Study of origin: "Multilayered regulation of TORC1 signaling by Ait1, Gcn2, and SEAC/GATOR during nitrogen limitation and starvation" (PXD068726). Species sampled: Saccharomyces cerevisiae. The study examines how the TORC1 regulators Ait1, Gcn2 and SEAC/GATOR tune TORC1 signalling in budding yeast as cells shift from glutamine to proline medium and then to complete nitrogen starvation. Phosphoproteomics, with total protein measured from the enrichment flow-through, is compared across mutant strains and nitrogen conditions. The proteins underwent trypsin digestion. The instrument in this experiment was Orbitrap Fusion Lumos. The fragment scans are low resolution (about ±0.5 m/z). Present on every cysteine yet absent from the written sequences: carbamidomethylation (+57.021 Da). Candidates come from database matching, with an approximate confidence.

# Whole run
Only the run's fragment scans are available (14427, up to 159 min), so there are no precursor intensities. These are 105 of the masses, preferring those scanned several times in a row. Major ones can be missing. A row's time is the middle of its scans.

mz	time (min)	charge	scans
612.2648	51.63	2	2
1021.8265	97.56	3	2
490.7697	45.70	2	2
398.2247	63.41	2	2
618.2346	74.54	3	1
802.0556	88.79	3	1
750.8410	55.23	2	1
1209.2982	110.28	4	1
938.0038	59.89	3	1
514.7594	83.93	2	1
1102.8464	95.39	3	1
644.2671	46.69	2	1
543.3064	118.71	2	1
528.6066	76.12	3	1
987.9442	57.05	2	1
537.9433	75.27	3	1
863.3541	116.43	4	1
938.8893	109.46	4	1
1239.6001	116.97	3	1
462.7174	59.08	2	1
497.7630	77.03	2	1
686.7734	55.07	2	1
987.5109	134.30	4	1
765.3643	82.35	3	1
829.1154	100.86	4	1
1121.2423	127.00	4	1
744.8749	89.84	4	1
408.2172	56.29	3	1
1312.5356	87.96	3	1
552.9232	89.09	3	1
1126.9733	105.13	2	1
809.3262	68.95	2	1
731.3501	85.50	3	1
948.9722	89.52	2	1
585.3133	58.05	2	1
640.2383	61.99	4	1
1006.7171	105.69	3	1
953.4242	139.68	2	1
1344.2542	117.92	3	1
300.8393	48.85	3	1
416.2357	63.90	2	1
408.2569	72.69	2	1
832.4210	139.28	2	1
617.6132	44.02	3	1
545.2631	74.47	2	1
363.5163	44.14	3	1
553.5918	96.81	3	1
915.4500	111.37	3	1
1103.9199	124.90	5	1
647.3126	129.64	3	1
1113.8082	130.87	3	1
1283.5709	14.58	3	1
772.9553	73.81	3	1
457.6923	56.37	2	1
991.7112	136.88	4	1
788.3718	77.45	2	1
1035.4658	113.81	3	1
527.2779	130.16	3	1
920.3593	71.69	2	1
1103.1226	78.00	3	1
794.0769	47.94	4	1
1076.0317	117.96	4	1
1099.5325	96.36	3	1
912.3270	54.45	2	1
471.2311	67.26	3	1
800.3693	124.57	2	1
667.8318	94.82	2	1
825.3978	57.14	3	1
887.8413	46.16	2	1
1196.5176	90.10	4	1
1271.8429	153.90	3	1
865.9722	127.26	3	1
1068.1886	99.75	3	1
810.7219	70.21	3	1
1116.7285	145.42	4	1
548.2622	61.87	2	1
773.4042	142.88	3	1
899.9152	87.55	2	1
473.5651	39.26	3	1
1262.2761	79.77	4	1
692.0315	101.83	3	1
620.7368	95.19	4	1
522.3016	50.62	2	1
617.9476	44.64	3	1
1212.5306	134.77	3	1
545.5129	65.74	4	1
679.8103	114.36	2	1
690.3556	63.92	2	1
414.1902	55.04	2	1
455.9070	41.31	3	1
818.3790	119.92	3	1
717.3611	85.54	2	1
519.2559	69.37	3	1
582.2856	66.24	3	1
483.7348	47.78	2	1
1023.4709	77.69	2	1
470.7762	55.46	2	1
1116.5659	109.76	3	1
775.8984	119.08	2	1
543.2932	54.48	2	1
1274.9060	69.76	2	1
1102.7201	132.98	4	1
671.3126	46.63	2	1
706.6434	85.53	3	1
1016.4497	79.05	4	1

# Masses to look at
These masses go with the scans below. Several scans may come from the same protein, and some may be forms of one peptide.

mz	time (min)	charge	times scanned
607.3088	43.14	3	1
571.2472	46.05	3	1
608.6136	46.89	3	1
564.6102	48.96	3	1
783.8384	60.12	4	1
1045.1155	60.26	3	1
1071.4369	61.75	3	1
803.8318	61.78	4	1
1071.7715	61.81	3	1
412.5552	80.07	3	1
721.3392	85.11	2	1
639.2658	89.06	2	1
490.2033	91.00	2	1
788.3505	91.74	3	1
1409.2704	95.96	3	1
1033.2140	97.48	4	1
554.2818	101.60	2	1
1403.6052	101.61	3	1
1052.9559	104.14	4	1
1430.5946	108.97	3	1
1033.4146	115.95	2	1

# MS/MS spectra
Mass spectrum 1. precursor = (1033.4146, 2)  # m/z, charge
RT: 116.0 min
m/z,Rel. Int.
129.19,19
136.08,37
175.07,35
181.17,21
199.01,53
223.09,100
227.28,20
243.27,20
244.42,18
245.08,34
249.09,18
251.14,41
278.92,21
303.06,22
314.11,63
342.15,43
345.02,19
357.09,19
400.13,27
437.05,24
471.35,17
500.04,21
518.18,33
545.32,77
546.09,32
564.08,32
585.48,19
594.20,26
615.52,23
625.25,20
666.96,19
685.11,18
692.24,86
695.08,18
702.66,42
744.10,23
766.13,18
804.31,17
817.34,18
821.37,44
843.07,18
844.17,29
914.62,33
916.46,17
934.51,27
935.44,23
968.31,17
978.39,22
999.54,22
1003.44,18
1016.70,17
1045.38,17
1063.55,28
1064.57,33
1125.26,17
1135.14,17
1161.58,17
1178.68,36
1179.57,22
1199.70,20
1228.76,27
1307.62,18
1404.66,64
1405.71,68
Proposed peptide: SYDT(+79.97)DPEDELEFGANQR
Confidence: 80%
Close rivals: S(+79.97)YDTDPEDELEFGANQR, probability 20%
Positional isomers that this scan does not fully resolve.
From: Ino eighty subunit 1 (IES1, P43579)
Ion assignments for the leading candidate: 136.08 [Y immonium] | 175.07 [y1] | 223.09 [a2] | 251.14 [b2] | 303.06 [y2] | 400.13 [y3-NH3] | 471.35 [y4-NH3] | 545.32 [y5] | 564.08 [b5-H3PO4] | 692.24 [y6] | 702.66 [y12++] | 804.31 [y7-NH3] | 821.37 [y7] | 916.46 [y8-H2O] | 934.51 [y8] | 1003.44 [b8] | 1063.55 [y9] | 1161.58 [y10-NH3] | 1178.68 [y10] | 1179.57 [y10 iso1] | 1307.62 [y11] | 1404.66 [y12] | 1405.71 [y12 iso1]

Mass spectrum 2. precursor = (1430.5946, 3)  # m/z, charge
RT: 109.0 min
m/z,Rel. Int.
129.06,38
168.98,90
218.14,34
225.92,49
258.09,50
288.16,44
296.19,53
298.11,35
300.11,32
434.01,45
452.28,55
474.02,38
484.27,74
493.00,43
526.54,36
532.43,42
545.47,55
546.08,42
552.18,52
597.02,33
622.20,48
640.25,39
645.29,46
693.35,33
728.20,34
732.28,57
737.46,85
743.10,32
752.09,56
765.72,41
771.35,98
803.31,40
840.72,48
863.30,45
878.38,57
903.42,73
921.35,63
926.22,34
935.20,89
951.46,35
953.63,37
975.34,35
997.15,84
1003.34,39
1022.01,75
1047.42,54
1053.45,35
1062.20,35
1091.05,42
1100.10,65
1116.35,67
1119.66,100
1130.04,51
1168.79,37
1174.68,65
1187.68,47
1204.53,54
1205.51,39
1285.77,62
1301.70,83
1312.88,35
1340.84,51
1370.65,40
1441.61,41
Proposed peptide: ENEPVAEVADENKMPEDT(+79.97)TDVEQVAS(+79.97)PNDNESNPSEAK with an M+1 precursor
Confidence: 45%
Close rivals: ENEPVAEVADENKMPEDTT(+79.97)DVEQVAS(+79.97)PNDNESNPSEAK with an M+1 precursor, probability 40%
Positional isomers that this scan does not fully resolve.
From: Chitin biosynthesis protein CHS5 (CHS5, Q12114)
Ion assignments for the leading candidate: 218.14 [y2] | 434.01 [y4] | 640.25 [b6] | 645.29 [y6] | 732.28 [y7] | 975.34 [y9] | 1204.53 [y11] | 1205.51 [y11 iso1] | 1301.70 [y12] | 1370.65 [y13-H3PO4] | 1441.61 [y14-H3PO4]

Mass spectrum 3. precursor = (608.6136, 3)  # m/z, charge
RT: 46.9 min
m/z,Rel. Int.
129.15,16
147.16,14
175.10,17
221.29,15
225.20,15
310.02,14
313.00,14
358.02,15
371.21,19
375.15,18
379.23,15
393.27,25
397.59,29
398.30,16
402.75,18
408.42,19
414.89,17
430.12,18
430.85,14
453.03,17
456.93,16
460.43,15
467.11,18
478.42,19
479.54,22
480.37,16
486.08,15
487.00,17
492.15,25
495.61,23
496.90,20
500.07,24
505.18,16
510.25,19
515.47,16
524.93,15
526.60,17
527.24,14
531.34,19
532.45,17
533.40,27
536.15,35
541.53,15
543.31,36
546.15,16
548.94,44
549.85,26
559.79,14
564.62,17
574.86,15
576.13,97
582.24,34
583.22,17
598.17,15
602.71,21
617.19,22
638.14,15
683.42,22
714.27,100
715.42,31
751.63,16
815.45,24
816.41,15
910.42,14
Proposed peptide: KTSQSS(+79.97)PNVTPSHMSR
Confidence: 60%
Close rivals: KT(+79.97)SQSSPNVTPSHMSR, probability 20%; KTS(+79.97)QSSPNVTPSHMSR, probability 5%; KTSQSSPNVT(+79.97)PSHMSR, probability 5%
Positional isomers that this scan does not fully resolve.
From: Transcriptional activator protein DAL81 (DAL81, P21657)
Ion assignments for the leading candidate: 175.10 [y1] | 375.15 [y3-H2O] | 393.27 [y3] | 505.18 [b9++] | 576.13 [p-H3PO4+++] | 602.71 [p-H2O+++] | 617.19 [y5] | 714.27 [y6] | 715.42 [y6 iso1] | 815.45 [y7] | 816.41 [y7 iso1] | 910.42 [b8]

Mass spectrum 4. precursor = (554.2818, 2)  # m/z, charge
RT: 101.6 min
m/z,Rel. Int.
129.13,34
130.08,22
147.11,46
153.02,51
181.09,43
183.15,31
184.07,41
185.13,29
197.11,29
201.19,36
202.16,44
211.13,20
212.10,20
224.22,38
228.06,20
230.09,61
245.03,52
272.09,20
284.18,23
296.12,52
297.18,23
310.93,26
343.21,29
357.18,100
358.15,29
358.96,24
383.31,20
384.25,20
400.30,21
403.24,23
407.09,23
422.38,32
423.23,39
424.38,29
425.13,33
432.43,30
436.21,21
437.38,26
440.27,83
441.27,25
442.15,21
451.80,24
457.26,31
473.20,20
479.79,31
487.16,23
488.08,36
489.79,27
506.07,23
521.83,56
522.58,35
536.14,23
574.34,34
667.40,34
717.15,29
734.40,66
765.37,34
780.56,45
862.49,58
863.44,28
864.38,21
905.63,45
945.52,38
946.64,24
Proposed peptide: NDLNLT(+79.97)PLK
Confidence: 70%
Close rivals: none
From: Ino eighty subunit 1 (IES1, P43579), if the peptide is right
Ion assignments: 129.13 [y1-H2O] | 147.11 [y1] | 202.16 [a2] | 212.10 [b2-H2O] | 230.09 [b2] | 343.21 [b3] | 357.18 [y3] | 358.15 [y3 iso1] | 383.31 [y6++] | 457.26 [b4] | 667.40 [y6-H3PO4] | 765.37 [y6] | 780.56 [y7-H3PO4]

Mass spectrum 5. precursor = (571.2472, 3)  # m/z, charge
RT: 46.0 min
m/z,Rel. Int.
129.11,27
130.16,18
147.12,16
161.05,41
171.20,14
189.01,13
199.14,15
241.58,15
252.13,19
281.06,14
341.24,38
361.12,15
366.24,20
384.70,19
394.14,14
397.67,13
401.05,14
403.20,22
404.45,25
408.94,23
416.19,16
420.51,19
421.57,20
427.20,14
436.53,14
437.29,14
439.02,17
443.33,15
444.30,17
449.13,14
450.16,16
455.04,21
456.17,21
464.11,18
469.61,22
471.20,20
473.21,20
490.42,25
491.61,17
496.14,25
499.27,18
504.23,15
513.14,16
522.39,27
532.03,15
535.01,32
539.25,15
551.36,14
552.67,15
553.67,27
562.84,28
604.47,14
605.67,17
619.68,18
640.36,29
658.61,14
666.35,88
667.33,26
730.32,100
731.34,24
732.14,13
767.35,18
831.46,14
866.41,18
Proposed peptide: TSQSS(+79.97)PNVTPSHM(+15.99)SR
Confidence: 80%
Close rivals: TSQS(+79.97)SPNVTPSHM(+15.99)SR, probability 5%
Positional isomers that this scan does not fully resolve.
From: Transcriptional activator protein DAL81 (DAL81, P21657)
Ion assignments for the leading candidate: 161.05 [a2] | 189.01 [b2] | 416.19 [y7++] | 473.21 [b5-H3PO4] | 535.01 [b11-H3PO4++] | 730.32 [y6] | 731.34 [y6 iso1] | 831.46 [y7]

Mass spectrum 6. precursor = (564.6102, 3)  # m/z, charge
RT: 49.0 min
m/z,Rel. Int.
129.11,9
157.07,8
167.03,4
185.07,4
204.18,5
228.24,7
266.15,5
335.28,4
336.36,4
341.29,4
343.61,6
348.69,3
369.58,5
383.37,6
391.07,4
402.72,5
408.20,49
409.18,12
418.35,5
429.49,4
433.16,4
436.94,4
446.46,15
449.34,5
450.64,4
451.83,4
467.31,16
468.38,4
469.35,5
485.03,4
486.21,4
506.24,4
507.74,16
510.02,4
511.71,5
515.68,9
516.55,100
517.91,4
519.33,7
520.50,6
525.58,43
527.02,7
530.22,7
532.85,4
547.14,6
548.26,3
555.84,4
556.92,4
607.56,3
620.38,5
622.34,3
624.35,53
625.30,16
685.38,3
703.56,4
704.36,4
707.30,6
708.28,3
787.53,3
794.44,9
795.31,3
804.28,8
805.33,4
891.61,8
Proposed peptide: KHS(+79.97)PPSSPSSTTTLGK
Confidence: 60%
Close rivals: KHSPPSS(+79.97)PSSTTTLGK, probability 20%; KHSPPS(+79.97)SPSSTTTLGK, probability 5%
Positional isomers that this scan does not fully resolve.
From: Enhancer of mRNA-decapping protein 1 (EDC1, P53080)
Ion assignments for the leading candidate: 129.11 [y1-H2O] | 204.18 [y2] | 266.15 [b2] | 335.28 [b3-H3PO4] | 418.35 [y4] | 433.16 [b3] | 446.46 [y9++] | 519.33 [y5] | 530.22 [b4] | 620.38 [y6] | 794.44 [y8] | 795.31 [y8 iso1] | 891.61 [y9]

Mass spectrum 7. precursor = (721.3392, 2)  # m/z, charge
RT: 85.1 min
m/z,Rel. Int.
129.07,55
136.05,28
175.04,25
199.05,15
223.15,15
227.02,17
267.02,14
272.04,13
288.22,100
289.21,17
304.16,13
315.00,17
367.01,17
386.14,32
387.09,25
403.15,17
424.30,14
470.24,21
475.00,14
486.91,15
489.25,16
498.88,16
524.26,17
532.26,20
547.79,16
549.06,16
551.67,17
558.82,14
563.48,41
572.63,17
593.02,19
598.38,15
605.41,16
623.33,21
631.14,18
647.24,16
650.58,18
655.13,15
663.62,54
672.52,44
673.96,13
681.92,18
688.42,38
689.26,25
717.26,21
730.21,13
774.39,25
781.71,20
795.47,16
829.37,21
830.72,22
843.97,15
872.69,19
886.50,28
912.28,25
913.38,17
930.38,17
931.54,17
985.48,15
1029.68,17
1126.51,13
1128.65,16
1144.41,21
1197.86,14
Proposed peptide: KADVTS(+79.97)LDEDLR
Confidence: 70%
Close rivals: KADVT(+79.97)SLDEDLR, probability 30%
Positional isomers that this scan does not fully resolve.
From: Transgelin (SCP1, Q08873)
Ion assignments for the leading candidate: 175.04 [y1] | 288.22 [y2] | 315.00 [b3] | 386.14 [a4 or y3-NH3] | 403.15 [y3] | 532.26 [y4] | 647.24 [y5] | 672.52 [p-H3PO4++] | 795.47 [b7] | 829.37 [y7-H3PO4] | 930.38 [y8-H3PO4] | 1144.41 [y10-H3PO4]

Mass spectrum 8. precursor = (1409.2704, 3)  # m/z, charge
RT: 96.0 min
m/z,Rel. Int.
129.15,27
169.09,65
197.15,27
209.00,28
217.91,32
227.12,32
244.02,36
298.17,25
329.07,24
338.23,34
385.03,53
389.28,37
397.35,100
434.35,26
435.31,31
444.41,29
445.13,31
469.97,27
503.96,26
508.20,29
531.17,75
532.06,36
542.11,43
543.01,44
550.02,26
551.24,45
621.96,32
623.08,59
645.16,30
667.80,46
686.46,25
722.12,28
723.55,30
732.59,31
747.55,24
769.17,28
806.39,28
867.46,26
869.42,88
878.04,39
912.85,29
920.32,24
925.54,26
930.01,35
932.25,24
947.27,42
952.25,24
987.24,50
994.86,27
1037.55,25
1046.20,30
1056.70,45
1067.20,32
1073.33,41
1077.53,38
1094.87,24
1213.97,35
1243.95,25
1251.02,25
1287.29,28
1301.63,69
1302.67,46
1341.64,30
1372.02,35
Proposed peptide: ENEPVAEVADENKM(+15.99)PEDTTDVEQVAS(+79.97)PNDNESNPSEAK with an M+1 precursor
Confidence: 75%
Close rivals: ENEPVAEVADENKM(+15.99)PEDTT(+79.97)DVEQVASPNDNESNPSEAK with an M+1 precursor, probability 5%
Positional isomers that this scan does not fully resolve.
From: Chitin biosynthesis protein CHS5 (CHS5, Q12114), if the peptide is right
Ion assignments for the leading candidate: 129.15 [y1-H2O] | 217.91 [y2] | 244.02 [b2] | 329.07 [y3-H2O] | 434.35 [y4] | 469.97 [b4] | 531.17 [y5] | 645.16 [y6] | 769.17 [b7] | 1213.97 [y22++] | 1301.63 [y12] | 1302.67 [y12 iso1]

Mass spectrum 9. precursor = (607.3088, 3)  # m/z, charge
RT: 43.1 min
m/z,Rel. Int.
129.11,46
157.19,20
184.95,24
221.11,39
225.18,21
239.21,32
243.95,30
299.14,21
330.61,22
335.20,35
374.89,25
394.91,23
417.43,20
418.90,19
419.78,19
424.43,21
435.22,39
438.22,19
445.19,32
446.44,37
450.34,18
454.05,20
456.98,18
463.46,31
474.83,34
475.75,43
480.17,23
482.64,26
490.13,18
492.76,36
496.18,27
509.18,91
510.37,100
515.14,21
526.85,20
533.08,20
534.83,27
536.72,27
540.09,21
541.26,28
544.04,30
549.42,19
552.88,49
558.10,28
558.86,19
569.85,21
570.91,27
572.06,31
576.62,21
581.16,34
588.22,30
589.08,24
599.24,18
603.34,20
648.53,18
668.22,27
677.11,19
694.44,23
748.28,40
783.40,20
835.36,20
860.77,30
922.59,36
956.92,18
Proposed peptide: KHS(+79.97)PPSSPSSTTTLGKK
Confidence: 70%
Close rivals: KHSPPSS(+79.97)PSSTTTLGKK, probability 15%
Positional isomers that this scan does not fully resolve.
From: Enhancer of mRNA-decapping protein 1 (EDC1, P53080)
Ion assignments for the leading candidate: 374.89 [y7++] | 445.19 [y4] | 463.46 [y14+++] | 510.37 [y10++] | 536.72 [b10++] | 694.44 [y14++] | 748.28 [y7] | 835.36 [y8] | 922.59 [y9]

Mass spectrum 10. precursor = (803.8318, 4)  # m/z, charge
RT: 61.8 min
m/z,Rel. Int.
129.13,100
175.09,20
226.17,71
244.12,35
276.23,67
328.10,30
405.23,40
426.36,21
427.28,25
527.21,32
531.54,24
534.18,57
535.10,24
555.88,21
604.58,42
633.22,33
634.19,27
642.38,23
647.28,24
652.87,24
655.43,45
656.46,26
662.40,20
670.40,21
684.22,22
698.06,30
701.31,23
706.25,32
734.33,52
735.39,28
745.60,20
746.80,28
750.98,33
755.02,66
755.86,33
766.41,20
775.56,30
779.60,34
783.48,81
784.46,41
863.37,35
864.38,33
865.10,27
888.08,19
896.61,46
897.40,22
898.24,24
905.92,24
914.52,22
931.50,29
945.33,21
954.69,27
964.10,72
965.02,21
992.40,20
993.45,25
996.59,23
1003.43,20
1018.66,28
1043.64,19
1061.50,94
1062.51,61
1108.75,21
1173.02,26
Proposed peptide: KPSIGGDKS(+79.97)EEDGEGEDDKS(+79.97)EETVEETR
Confidence: 85%
Close rivals: KPS(+79.97)IGGDKSEEDGEGEDDKS(+79.97)EETVEETR, probability 10%
Positional isomers that this scan does not fully resolve.
From: Ino eighty subunit 1 (IES1, P43579)
Ion assignments for the leading candidate: 175.09 [y1] | 226.17 [b2] | 276.23 [y2] | 328.10 [b7++] | 405.23 [y3] | 426.36 [b4] | 534.18 [y4] | 535.10 [y4 iso1] | 555.88 [b11-H3PO4++] | 604.58 [b17+++ or b11++] | 633.22 [y5] | 652.87 [y11-H3PO4++ or b19-H3PO4+++] | 655.43 [b7] | 662.40 [b12++] | 734.33 [y6] | 735.39 [y6 iso1] | 746.80 [b14-NH3++ or b14-H2O++] | 755.02 [y19+++ or b14++] | 766.41 [b8-NH3] | 779.60 [p-H3PO4++++] | 783.48 [b8] | 784.46 [b8 iso1] | 863.37 [y7] | 905.92 [b17++] | 914.52 [b18-H3PO4++] | 945.33 [y16++] | 992.40 [y8] | 996.59 [y26+++] | 1018.66 [y18-H3PO4++ or b19-H2O++] | 1061.50 [y9-H3PO4 or b10-H2O]

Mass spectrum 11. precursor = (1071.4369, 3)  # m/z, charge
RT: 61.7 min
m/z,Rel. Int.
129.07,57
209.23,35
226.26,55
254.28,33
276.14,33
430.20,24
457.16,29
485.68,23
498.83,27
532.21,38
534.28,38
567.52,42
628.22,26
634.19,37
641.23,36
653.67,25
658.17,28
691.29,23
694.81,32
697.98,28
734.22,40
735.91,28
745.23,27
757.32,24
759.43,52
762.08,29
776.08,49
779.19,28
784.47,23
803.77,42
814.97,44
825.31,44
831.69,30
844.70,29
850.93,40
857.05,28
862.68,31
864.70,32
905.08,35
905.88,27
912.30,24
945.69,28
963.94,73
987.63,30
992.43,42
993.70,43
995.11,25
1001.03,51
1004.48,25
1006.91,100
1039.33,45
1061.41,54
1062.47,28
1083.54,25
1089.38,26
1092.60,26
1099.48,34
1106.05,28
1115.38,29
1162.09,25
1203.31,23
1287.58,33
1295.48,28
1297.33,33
The same neutral mass as scan 10, in a different charge state and at about the same time. A modification may sit on another residue here, which would move the fragments between the two sites. Recurring here: that scan's b2, y2, y4, y6, y8 and y16++.
Proposed peptide: KPS(+79.97)IGGDKSEEDGEGEDDKS(+79.97)EETVEETR
Confidence: 55%
Close rivals: KPSIGGDKS(+79.97)EEDGEGEDDKS(+79.97)EETVEETR, probability 35%
Positional isomers that this scan does not fully resolve.
From: Ino eighty subunit 1 (IES1, P43579)
Ion assignments for the leading candidate: 226.26 [b2] | 276.14 [y2] | 534.28 [y4] | 734.22 [y6] | 759.43 [y12++] | 857.05 [b17-H3PO4++] | 945.69 [y16++] | 992.43 [y8] | 1061.41 [y9-H3PO4 or b10-H2O] | 1287.58 [y10] | 1295.48 [a12] | 1297.33 [y22++]

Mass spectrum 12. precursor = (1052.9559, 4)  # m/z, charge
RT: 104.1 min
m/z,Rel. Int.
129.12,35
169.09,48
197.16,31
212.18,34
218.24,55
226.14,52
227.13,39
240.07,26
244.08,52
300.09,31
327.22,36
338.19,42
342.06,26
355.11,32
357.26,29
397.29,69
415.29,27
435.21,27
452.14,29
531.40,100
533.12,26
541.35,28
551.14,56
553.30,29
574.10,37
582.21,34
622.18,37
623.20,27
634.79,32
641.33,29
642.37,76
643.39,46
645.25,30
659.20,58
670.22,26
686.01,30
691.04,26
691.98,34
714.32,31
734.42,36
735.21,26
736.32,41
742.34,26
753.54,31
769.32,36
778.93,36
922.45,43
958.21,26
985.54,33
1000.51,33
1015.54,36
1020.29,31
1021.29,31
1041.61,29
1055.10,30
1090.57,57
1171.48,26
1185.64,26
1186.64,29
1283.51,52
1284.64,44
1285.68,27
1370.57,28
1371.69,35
Proposed peptide: ENEPVAEVADENKMPEDTTDVEQVASPNDNES(+79.97)NPSEAK
Confidence: 85%
Close rivals: none
From: Chitin biosynthesis protein CHS5 (CHS5, Q12114)
Ion assignments: 129.12 [y1-H2O] | 218.24 [y2] | 244.08 [b2] | 452.14 [b4-H2O] | 531.40 [y5] | 541.35 [a5] | 645.25 [y6] | 686.01 [y13-H3PO4++] | 769.32 [b7] | 778.93 [b14++] | 1041.61 [b19-H2O++] | 1186.64 [y11-H3PO4] | 1370.57 [y13-H3PO4]

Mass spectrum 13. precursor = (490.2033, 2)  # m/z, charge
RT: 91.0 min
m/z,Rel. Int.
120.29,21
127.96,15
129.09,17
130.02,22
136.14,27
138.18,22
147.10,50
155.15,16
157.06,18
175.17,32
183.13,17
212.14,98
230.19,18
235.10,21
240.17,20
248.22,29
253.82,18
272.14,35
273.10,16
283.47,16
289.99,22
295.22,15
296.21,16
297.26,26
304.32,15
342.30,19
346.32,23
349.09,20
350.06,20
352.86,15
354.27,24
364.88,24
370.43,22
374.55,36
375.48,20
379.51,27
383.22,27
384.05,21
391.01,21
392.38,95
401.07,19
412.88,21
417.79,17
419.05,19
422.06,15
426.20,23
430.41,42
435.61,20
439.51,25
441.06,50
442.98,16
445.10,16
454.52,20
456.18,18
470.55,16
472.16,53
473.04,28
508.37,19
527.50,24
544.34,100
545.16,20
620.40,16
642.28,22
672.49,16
Proposed peptide: no reliable match

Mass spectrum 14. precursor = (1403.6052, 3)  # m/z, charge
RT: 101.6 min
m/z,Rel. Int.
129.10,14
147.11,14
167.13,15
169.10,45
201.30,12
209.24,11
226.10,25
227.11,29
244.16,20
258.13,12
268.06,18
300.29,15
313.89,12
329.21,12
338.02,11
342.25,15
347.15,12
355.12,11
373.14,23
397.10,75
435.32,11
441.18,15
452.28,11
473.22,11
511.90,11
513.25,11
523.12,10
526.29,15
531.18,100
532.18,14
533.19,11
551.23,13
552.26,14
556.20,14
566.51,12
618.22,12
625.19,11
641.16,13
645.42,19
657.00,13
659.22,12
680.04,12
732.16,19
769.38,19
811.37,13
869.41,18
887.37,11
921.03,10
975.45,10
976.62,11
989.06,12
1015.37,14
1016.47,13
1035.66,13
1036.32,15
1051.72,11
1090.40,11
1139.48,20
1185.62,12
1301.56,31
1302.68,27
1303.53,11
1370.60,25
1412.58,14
The same neutral mass as scan 12, at another charge, but 3 min earlier. A modification may sit on another residue here, which would move the fragments between the two sites. The peaks in common include that scan's b2, b7, y5 and y6.
Proposed peptide: ENEPVAEVADENKMPEDTTDVEQVAS(+79.97)PNDNESNPSEAK
Confidence: 85%
Close rivals: none
From: Chitin biosynthesis protein CHS5 (CHS5, Q12114)
Ion assignments: 129.10 [y1-H2O] | 147.11 [y1] | 226.10 [b2-H2O] | 227.11 [b2-NH3] | 244.16 [b2] | 329.21 [y3-H2O] | 347.15 [y3] | 355.12 [b3-H2O] | 373.14 [b3] | 452.28 [b4-H2O] | 513.25 [y5-H2O] | 531.18 [y5] | 532.18 [y5 iso1] | 551.23 [b5-H2O] | 552.26 [b5-NH3] | 645.42 [y6] | 732.16 [y7] | 769.38 [b7] | 975.45 [y9] | 1090.40 [y10] | 1301.56 [y12] | 1302.68 [y12 iso1] | 1370.60 [y13-H3PO4]

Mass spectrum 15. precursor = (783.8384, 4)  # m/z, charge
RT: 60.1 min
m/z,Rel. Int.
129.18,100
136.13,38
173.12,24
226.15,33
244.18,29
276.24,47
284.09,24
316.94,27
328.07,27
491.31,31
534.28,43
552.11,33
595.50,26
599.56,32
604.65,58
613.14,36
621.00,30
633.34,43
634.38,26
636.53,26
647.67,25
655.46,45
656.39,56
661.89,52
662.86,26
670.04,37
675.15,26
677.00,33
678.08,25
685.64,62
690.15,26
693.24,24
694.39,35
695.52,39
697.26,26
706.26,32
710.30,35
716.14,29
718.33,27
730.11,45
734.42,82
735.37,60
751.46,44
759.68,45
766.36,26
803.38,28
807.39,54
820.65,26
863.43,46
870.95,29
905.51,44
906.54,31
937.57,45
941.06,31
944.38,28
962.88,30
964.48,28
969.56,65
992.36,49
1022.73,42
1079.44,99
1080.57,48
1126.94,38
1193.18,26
Against scan 10, the neutral mass is about 79.97 Da lighter. Shared peaks include scan 10's b7, b7++, y2, y4, y5, y6, y7 and y8. Shifted by that mass, divided by the ion's charge: scan 10's y16++ to 905.51.
Proposed peptide: KPSIGGDKS(+79.97)EEDGEGEDDKSEETVEETR
Confidence: 65%
Close rivals: KPS(+79.97)IGGDKSEEDGEGEDDKSEETVEETR, probability 35%
Positional isomers that this scan does not fully resolve.
From: Ino eighty subunit 1 (IES1, P43579)
Ion assignments for the leading candidate: 226.15 [b2] | 276.24 [y2] | 328.07 [b7++] | 491.31 [b10-H3PO4++] | 534.28 [y4] | 633.34 [y5] | 655.46 [b7] | 685.64 [y18+++ or b19+++] | 706.26 [b14-H3PO4++] | 734.42 [y6] | 759.68 [p-H3PO4++++] | 766.36 [b8-NH3] | 803.38 [y14-H2O++] | 863.43 [y7] | 905.51 [y16++] | 941.06 [y25+++] | 962.88 [y17++] | 992.36 [y8] | 1079.44 [y9 or b10]

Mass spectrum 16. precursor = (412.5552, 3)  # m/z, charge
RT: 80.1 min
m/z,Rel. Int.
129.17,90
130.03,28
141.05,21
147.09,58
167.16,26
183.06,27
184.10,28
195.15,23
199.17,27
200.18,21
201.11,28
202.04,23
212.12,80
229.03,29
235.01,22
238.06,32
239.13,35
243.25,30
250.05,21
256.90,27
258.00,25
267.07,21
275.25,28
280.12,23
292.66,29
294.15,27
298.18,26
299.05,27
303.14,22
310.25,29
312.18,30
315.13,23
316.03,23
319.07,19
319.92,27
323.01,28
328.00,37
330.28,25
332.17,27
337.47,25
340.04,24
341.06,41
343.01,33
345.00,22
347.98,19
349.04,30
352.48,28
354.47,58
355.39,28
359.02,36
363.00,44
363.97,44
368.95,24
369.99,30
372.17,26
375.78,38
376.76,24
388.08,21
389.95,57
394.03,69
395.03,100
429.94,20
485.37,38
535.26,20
Proposed peptide: NDLNLT(+79.97)PLKK
Confidence: 95%
Close rivals: none
From: Ino eighty subunit 1 (IES1, P43579)
Ion assignments: 147.09 [y1] | 275.25 [y2] | 315.13 [a3] | 343.01 [b3] | 485.37 [y4]

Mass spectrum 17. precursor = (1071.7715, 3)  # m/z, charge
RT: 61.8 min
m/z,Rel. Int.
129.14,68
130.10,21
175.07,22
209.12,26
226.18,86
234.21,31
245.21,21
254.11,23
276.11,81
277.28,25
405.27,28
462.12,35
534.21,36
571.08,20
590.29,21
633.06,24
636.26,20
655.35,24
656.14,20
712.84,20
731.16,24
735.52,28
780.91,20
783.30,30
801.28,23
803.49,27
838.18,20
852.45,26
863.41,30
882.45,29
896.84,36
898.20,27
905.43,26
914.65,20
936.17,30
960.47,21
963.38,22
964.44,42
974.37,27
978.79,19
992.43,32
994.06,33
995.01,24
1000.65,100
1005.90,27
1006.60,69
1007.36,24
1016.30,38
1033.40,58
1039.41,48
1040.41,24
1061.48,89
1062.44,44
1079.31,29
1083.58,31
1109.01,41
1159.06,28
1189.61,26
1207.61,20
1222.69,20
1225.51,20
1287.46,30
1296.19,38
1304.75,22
Proposed peptide: KPSIGGDKS(+79.97)EEDGEGEDDKS(+79.97)EETVEETR with an M+1 precursor
Confidence: 65%
Close rivals: KPS(+79.97)IGGDKSEEDGEGEDDKS(+79.97)EETVEETR with an M+1 precursor, probability 15%; KPSIGGDKS(+79.97)EEDGEGEDDKSEET(+79.97)VEETR with an M+1 precursor, probability 10%; KPS(+79.97)IGGDKSEEDGEGEDDKSEET(+79.97)VEETR with an M+1 precursor, probability 5%
Positional isomers that this scan does not fully resolve.
From: Ino eighty subunit 1 (IES1, P43579)
Ion assignments for the leading candidate: 175.07 [y1] | 209.12 [b2-NH3] | 226.18 [b2] | 276.11 [y2] | 405.27 [y3] | 534.21 [y4] | 655.35 [b7] | 783.30 [b8] | 803.49 [y14-H3PO4++] | 852.45 [b9-H3PO4 or y14++] | 863.41 [y7] | 896.84 [b17-H2O++ or y16-H3PO4++] | 914.65 [b18-H3PO4++] | 963.38 [b18++] | 974.37 [y8-H2O] | 992.43 [y8] | 1061.48 [y9-H3PO4] | 1062.44 [y9-H3PO4 iso1] | 1079.31 [b10] | 1189.61 [y10-H3PO4] | 1225.51 [b12-H3PO4] | 1287.46 [y10]

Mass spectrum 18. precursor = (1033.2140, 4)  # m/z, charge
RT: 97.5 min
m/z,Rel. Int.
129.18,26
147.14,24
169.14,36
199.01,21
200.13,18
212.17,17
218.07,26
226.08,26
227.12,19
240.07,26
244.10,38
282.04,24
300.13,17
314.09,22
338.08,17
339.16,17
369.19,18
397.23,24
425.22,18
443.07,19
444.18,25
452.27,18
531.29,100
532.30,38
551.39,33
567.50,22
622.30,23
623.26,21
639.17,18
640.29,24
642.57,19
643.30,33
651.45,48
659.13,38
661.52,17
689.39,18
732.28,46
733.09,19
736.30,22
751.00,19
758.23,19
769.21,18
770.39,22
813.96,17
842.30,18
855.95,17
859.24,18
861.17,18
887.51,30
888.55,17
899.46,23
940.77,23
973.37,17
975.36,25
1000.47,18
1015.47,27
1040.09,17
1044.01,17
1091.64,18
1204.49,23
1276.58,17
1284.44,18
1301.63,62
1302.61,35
Proposed peptide: ENEPVAEVADENKMPEDTTDVEQVASPNDNESNPSEAK with an M+1 precursor
Confidence: 90%
Close rivals: none
From: Chitin biosynthesis protein CHS5 (CHS5, Q12114)
Ion assignments: 147.14 [y1] | 218.07 [y2] | 226.08 [b2-H2O] | 244.10 [b2] | 452.27 [b4-H2O] | 531.29 [y5] | 532.30 [y5 iso1] | 622.30 [b6-H2O] | 640.29 [b6] | 651.45 [y12++] | 732.28 [y7] | 733.09 [y7 iso1] | 769.21 [b7] | 975.36 [y9] | 1015.47 [y19++] | 1204.49 [y11] | 1301.63 [y12] | 1302.61 [y12 iso1]

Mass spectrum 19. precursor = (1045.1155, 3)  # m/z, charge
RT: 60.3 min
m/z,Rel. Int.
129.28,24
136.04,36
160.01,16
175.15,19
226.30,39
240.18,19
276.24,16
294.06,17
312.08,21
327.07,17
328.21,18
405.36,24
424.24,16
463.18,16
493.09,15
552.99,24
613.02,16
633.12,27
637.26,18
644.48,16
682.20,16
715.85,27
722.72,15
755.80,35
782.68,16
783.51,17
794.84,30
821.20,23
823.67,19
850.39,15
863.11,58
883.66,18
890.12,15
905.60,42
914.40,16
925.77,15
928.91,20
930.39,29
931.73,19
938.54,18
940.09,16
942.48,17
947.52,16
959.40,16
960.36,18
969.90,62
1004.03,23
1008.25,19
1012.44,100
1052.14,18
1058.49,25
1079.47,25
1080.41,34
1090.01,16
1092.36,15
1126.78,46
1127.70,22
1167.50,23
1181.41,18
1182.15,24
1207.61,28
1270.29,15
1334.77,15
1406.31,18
Proposed peptide: KPSIGGDKS(+79.97)EEDGEGEDDKSEETVEETR with an M+1 precursor
Confidence: 55%
Close rivals: KPS(+79.97)IGGDKSEEDGEGEDDKSEETVEETR with an M+1 precursor, probability 45%
Positional isomers that this scan does not fully resolve.
From: Ino eighty subunit 1 (IES1, P43579)
Ion assignments for the leading candidate: 175.15 [y1] | 226.30 [b2] | 276.24 [y2] | 328.21 [b7++] | 405.36 [y3] | 633.12 [y5] | 755.80 [b14++] | 783.51 [b8] | 863.11 [y7] | 905.60 [y16++] | 914.40 [b18-H3PO4++] | 969.90 [y26+++] | 1012.44 [p-H3PO4+++] | 1079.47 [y9 or b10] | 1092.36 [y19++] | 1126.78 [y20-H3PO4++ or b21-H2O++] | 1207.61 [y10]

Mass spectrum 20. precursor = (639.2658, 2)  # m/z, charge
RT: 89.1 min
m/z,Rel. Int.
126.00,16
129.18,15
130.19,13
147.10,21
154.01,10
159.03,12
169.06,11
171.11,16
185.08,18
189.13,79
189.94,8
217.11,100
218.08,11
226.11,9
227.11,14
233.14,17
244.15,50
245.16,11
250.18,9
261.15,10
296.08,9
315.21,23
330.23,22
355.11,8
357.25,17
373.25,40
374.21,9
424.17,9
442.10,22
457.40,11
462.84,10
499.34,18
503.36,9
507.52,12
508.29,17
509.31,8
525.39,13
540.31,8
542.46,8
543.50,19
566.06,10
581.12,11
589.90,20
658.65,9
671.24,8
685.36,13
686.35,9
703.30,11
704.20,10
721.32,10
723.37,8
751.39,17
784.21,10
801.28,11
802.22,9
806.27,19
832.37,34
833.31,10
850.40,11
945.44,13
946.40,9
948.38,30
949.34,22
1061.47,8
Proposed peptide: SEIFCTS(+79.97)PEK
Confidence: 98%
Close rivals: none
From: Serine/threonine-protein phosphatase 1 regulatory subunit GAC1 (GAC1, P28006)
Ion assignments: 129.18 [y1-H2O] | 147.10 [y1] | 189.13 [a2] | 217.11 [b2] | 330.23 [b3] | 355.11 [y3-H2O] | 373.25 [y3] | 374.21 [y3 iso1] | 540.31 [y4] | 703.30 [y6-H3PO4] | 801.28 [y6] | 850.40 [y7-H3PO4] | 948.38 [y7] | 949.34 [y7 iso1] | 1061.47 [y8]

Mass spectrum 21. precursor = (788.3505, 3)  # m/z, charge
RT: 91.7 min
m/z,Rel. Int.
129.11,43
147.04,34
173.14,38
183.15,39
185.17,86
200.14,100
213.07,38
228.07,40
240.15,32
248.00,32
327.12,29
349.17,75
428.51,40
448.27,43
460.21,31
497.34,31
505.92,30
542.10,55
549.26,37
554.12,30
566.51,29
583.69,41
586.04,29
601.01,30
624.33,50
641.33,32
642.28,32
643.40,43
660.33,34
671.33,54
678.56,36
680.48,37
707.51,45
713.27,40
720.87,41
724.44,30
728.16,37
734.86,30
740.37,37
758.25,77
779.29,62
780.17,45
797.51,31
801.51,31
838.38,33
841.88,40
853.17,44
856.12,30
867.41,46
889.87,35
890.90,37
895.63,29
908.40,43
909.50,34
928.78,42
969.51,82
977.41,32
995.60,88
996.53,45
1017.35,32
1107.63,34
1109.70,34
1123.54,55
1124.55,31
Proposed peptide: S(+79.97)GSQEEASPSSIQSETETVTTK
Confidence: 30%
Close rivals: SGS(+79.97)QEEASPSSIQSETETVTTK, probability 30%; SGSQEEAS(+79.97)PSSIQSETETVTTK, probability 30%
Positional isomers that this scan does not fully resolve.
From: Ino eighty subunit 1 (IES1, P43579)
Ion assignments for the leading candidate: 129.11 [y1-H2O] | 147.04 [y1] | 248.00 [y2] | 349.17 [y3] | 448.27 [y4] | 549.26 [y5] | 758.25 [b8-H3PO4] | 779.29 [y7] | 908.40 [y8] | 995.60 [y9] | 996.53 [y9 iso1] | 1123.54 [y10] | 1124.55 [y10 iso1]

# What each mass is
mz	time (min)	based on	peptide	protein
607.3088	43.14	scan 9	KHS(+79.97)PPSSPSSTTTLGKK (site uncertain)	EDC1
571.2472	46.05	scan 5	TSQSS(+79.97)PNVTPSHM(+15.99)SR (site uncertain)	DAL81
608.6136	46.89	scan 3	KTSQSS(+79.97)PNVTPSHMSR (site uncertain)	DAL81
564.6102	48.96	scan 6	KHS(+79.97)PPSSPSSTTTLGK (site uncertain)	EDC1
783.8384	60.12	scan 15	KPSIGGDKS(+79.97)EEDGEGEDDKSEETVEETR (site uncertain)	IES1
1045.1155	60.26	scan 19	KPSIGGDKS(+79.97)EEDGEGEDDKSEETVEETR with an M+1 precursor (site uncertain)	IES1
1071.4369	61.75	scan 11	KPS(+79.97)IGGDKSEEDGEGEDDKS(+79.97)EETVEETR (site uncertain)	IES1
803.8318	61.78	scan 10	KPSIGGDKS(+79.97)EEDGEGEDDKS(+79.97)EETVEETR (site uncertain)	IES1
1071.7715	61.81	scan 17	KPSIGGDKS(+79.97)EEDGEGEDDKS(+79.97)EETVEETR with an M+1 precursor (site uncertain)	IES1
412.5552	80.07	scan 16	NDLNLT(+79.97)PLKK	IES1
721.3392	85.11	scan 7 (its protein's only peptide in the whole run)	KADVTS(+79.97)LDEDLR (site uncertain)	SCP1 (rests on one peptide)
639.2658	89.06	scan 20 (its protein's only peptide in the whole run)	SEIFCTS(+79.97)PEK	GAC1 (rests on one peptide)
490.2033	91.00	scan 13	unassigned	-
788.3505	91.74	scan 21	S(+79.97)GSQEEASPSSIQSETETVTTK (site uncertain)	IES1
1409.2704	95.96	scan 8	ENEPVAEVADENKM(+15.99)PEDTTDVEQVAS(+79.97)PNDNESNPSEAK with an M+1 precursor (uncertain)	CHS5, if the peptide is right
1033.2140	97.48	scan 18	ENEPVAEVADENKMPEDTTDVEQVASPNDNESNPSEAK with an M+1 precursor	CHS5
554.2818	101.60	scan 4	NDLNLT(+79.97)PLK (uncertain)	IES1, if the peptide is right
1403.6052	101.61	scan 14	ENEPVAEVADENKMPEDTTDVEQVAS(+79.97)PNDNESNPSEAK	CHS5
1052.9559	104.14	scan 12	ENEPVAEVADENKMPEDTTDVEQVASPNDNES(+79.97)NPSEAK	CHS5
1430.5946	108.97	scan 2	ENEPVAEVADENKMPEDT(+79.97)TDVEQVAS(+79.97)PNDNESNPSEAK with an M+1 precursor (site uncertain)	CHS5
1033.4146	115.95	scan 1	SYDT(+79.97)DPEDELEFGANQR (site uncertain)	IES1

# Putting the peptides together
- Scans 1, 10, 11, 15, 16, 17, 19 and 21: 4 peptides of Ino eighty subunit 1 (IES1, P43579). These scans cover residues 34-55, 443-459, 485-512 and 562-571 of its 692 residues. Scan 4 may belong here too.
- Scans 3 and 5: 2 peptides of Transcriptional activator protein DAL81 (DAL81, P21657). These scans cover residues 858-873 of its 970 residues.
- Scans 6 and 9: 2 peptides of Enhancer of mRNA-decapping protein 1 (EDC1, P53080). These scans cover residues 80-96 of its 175 residues.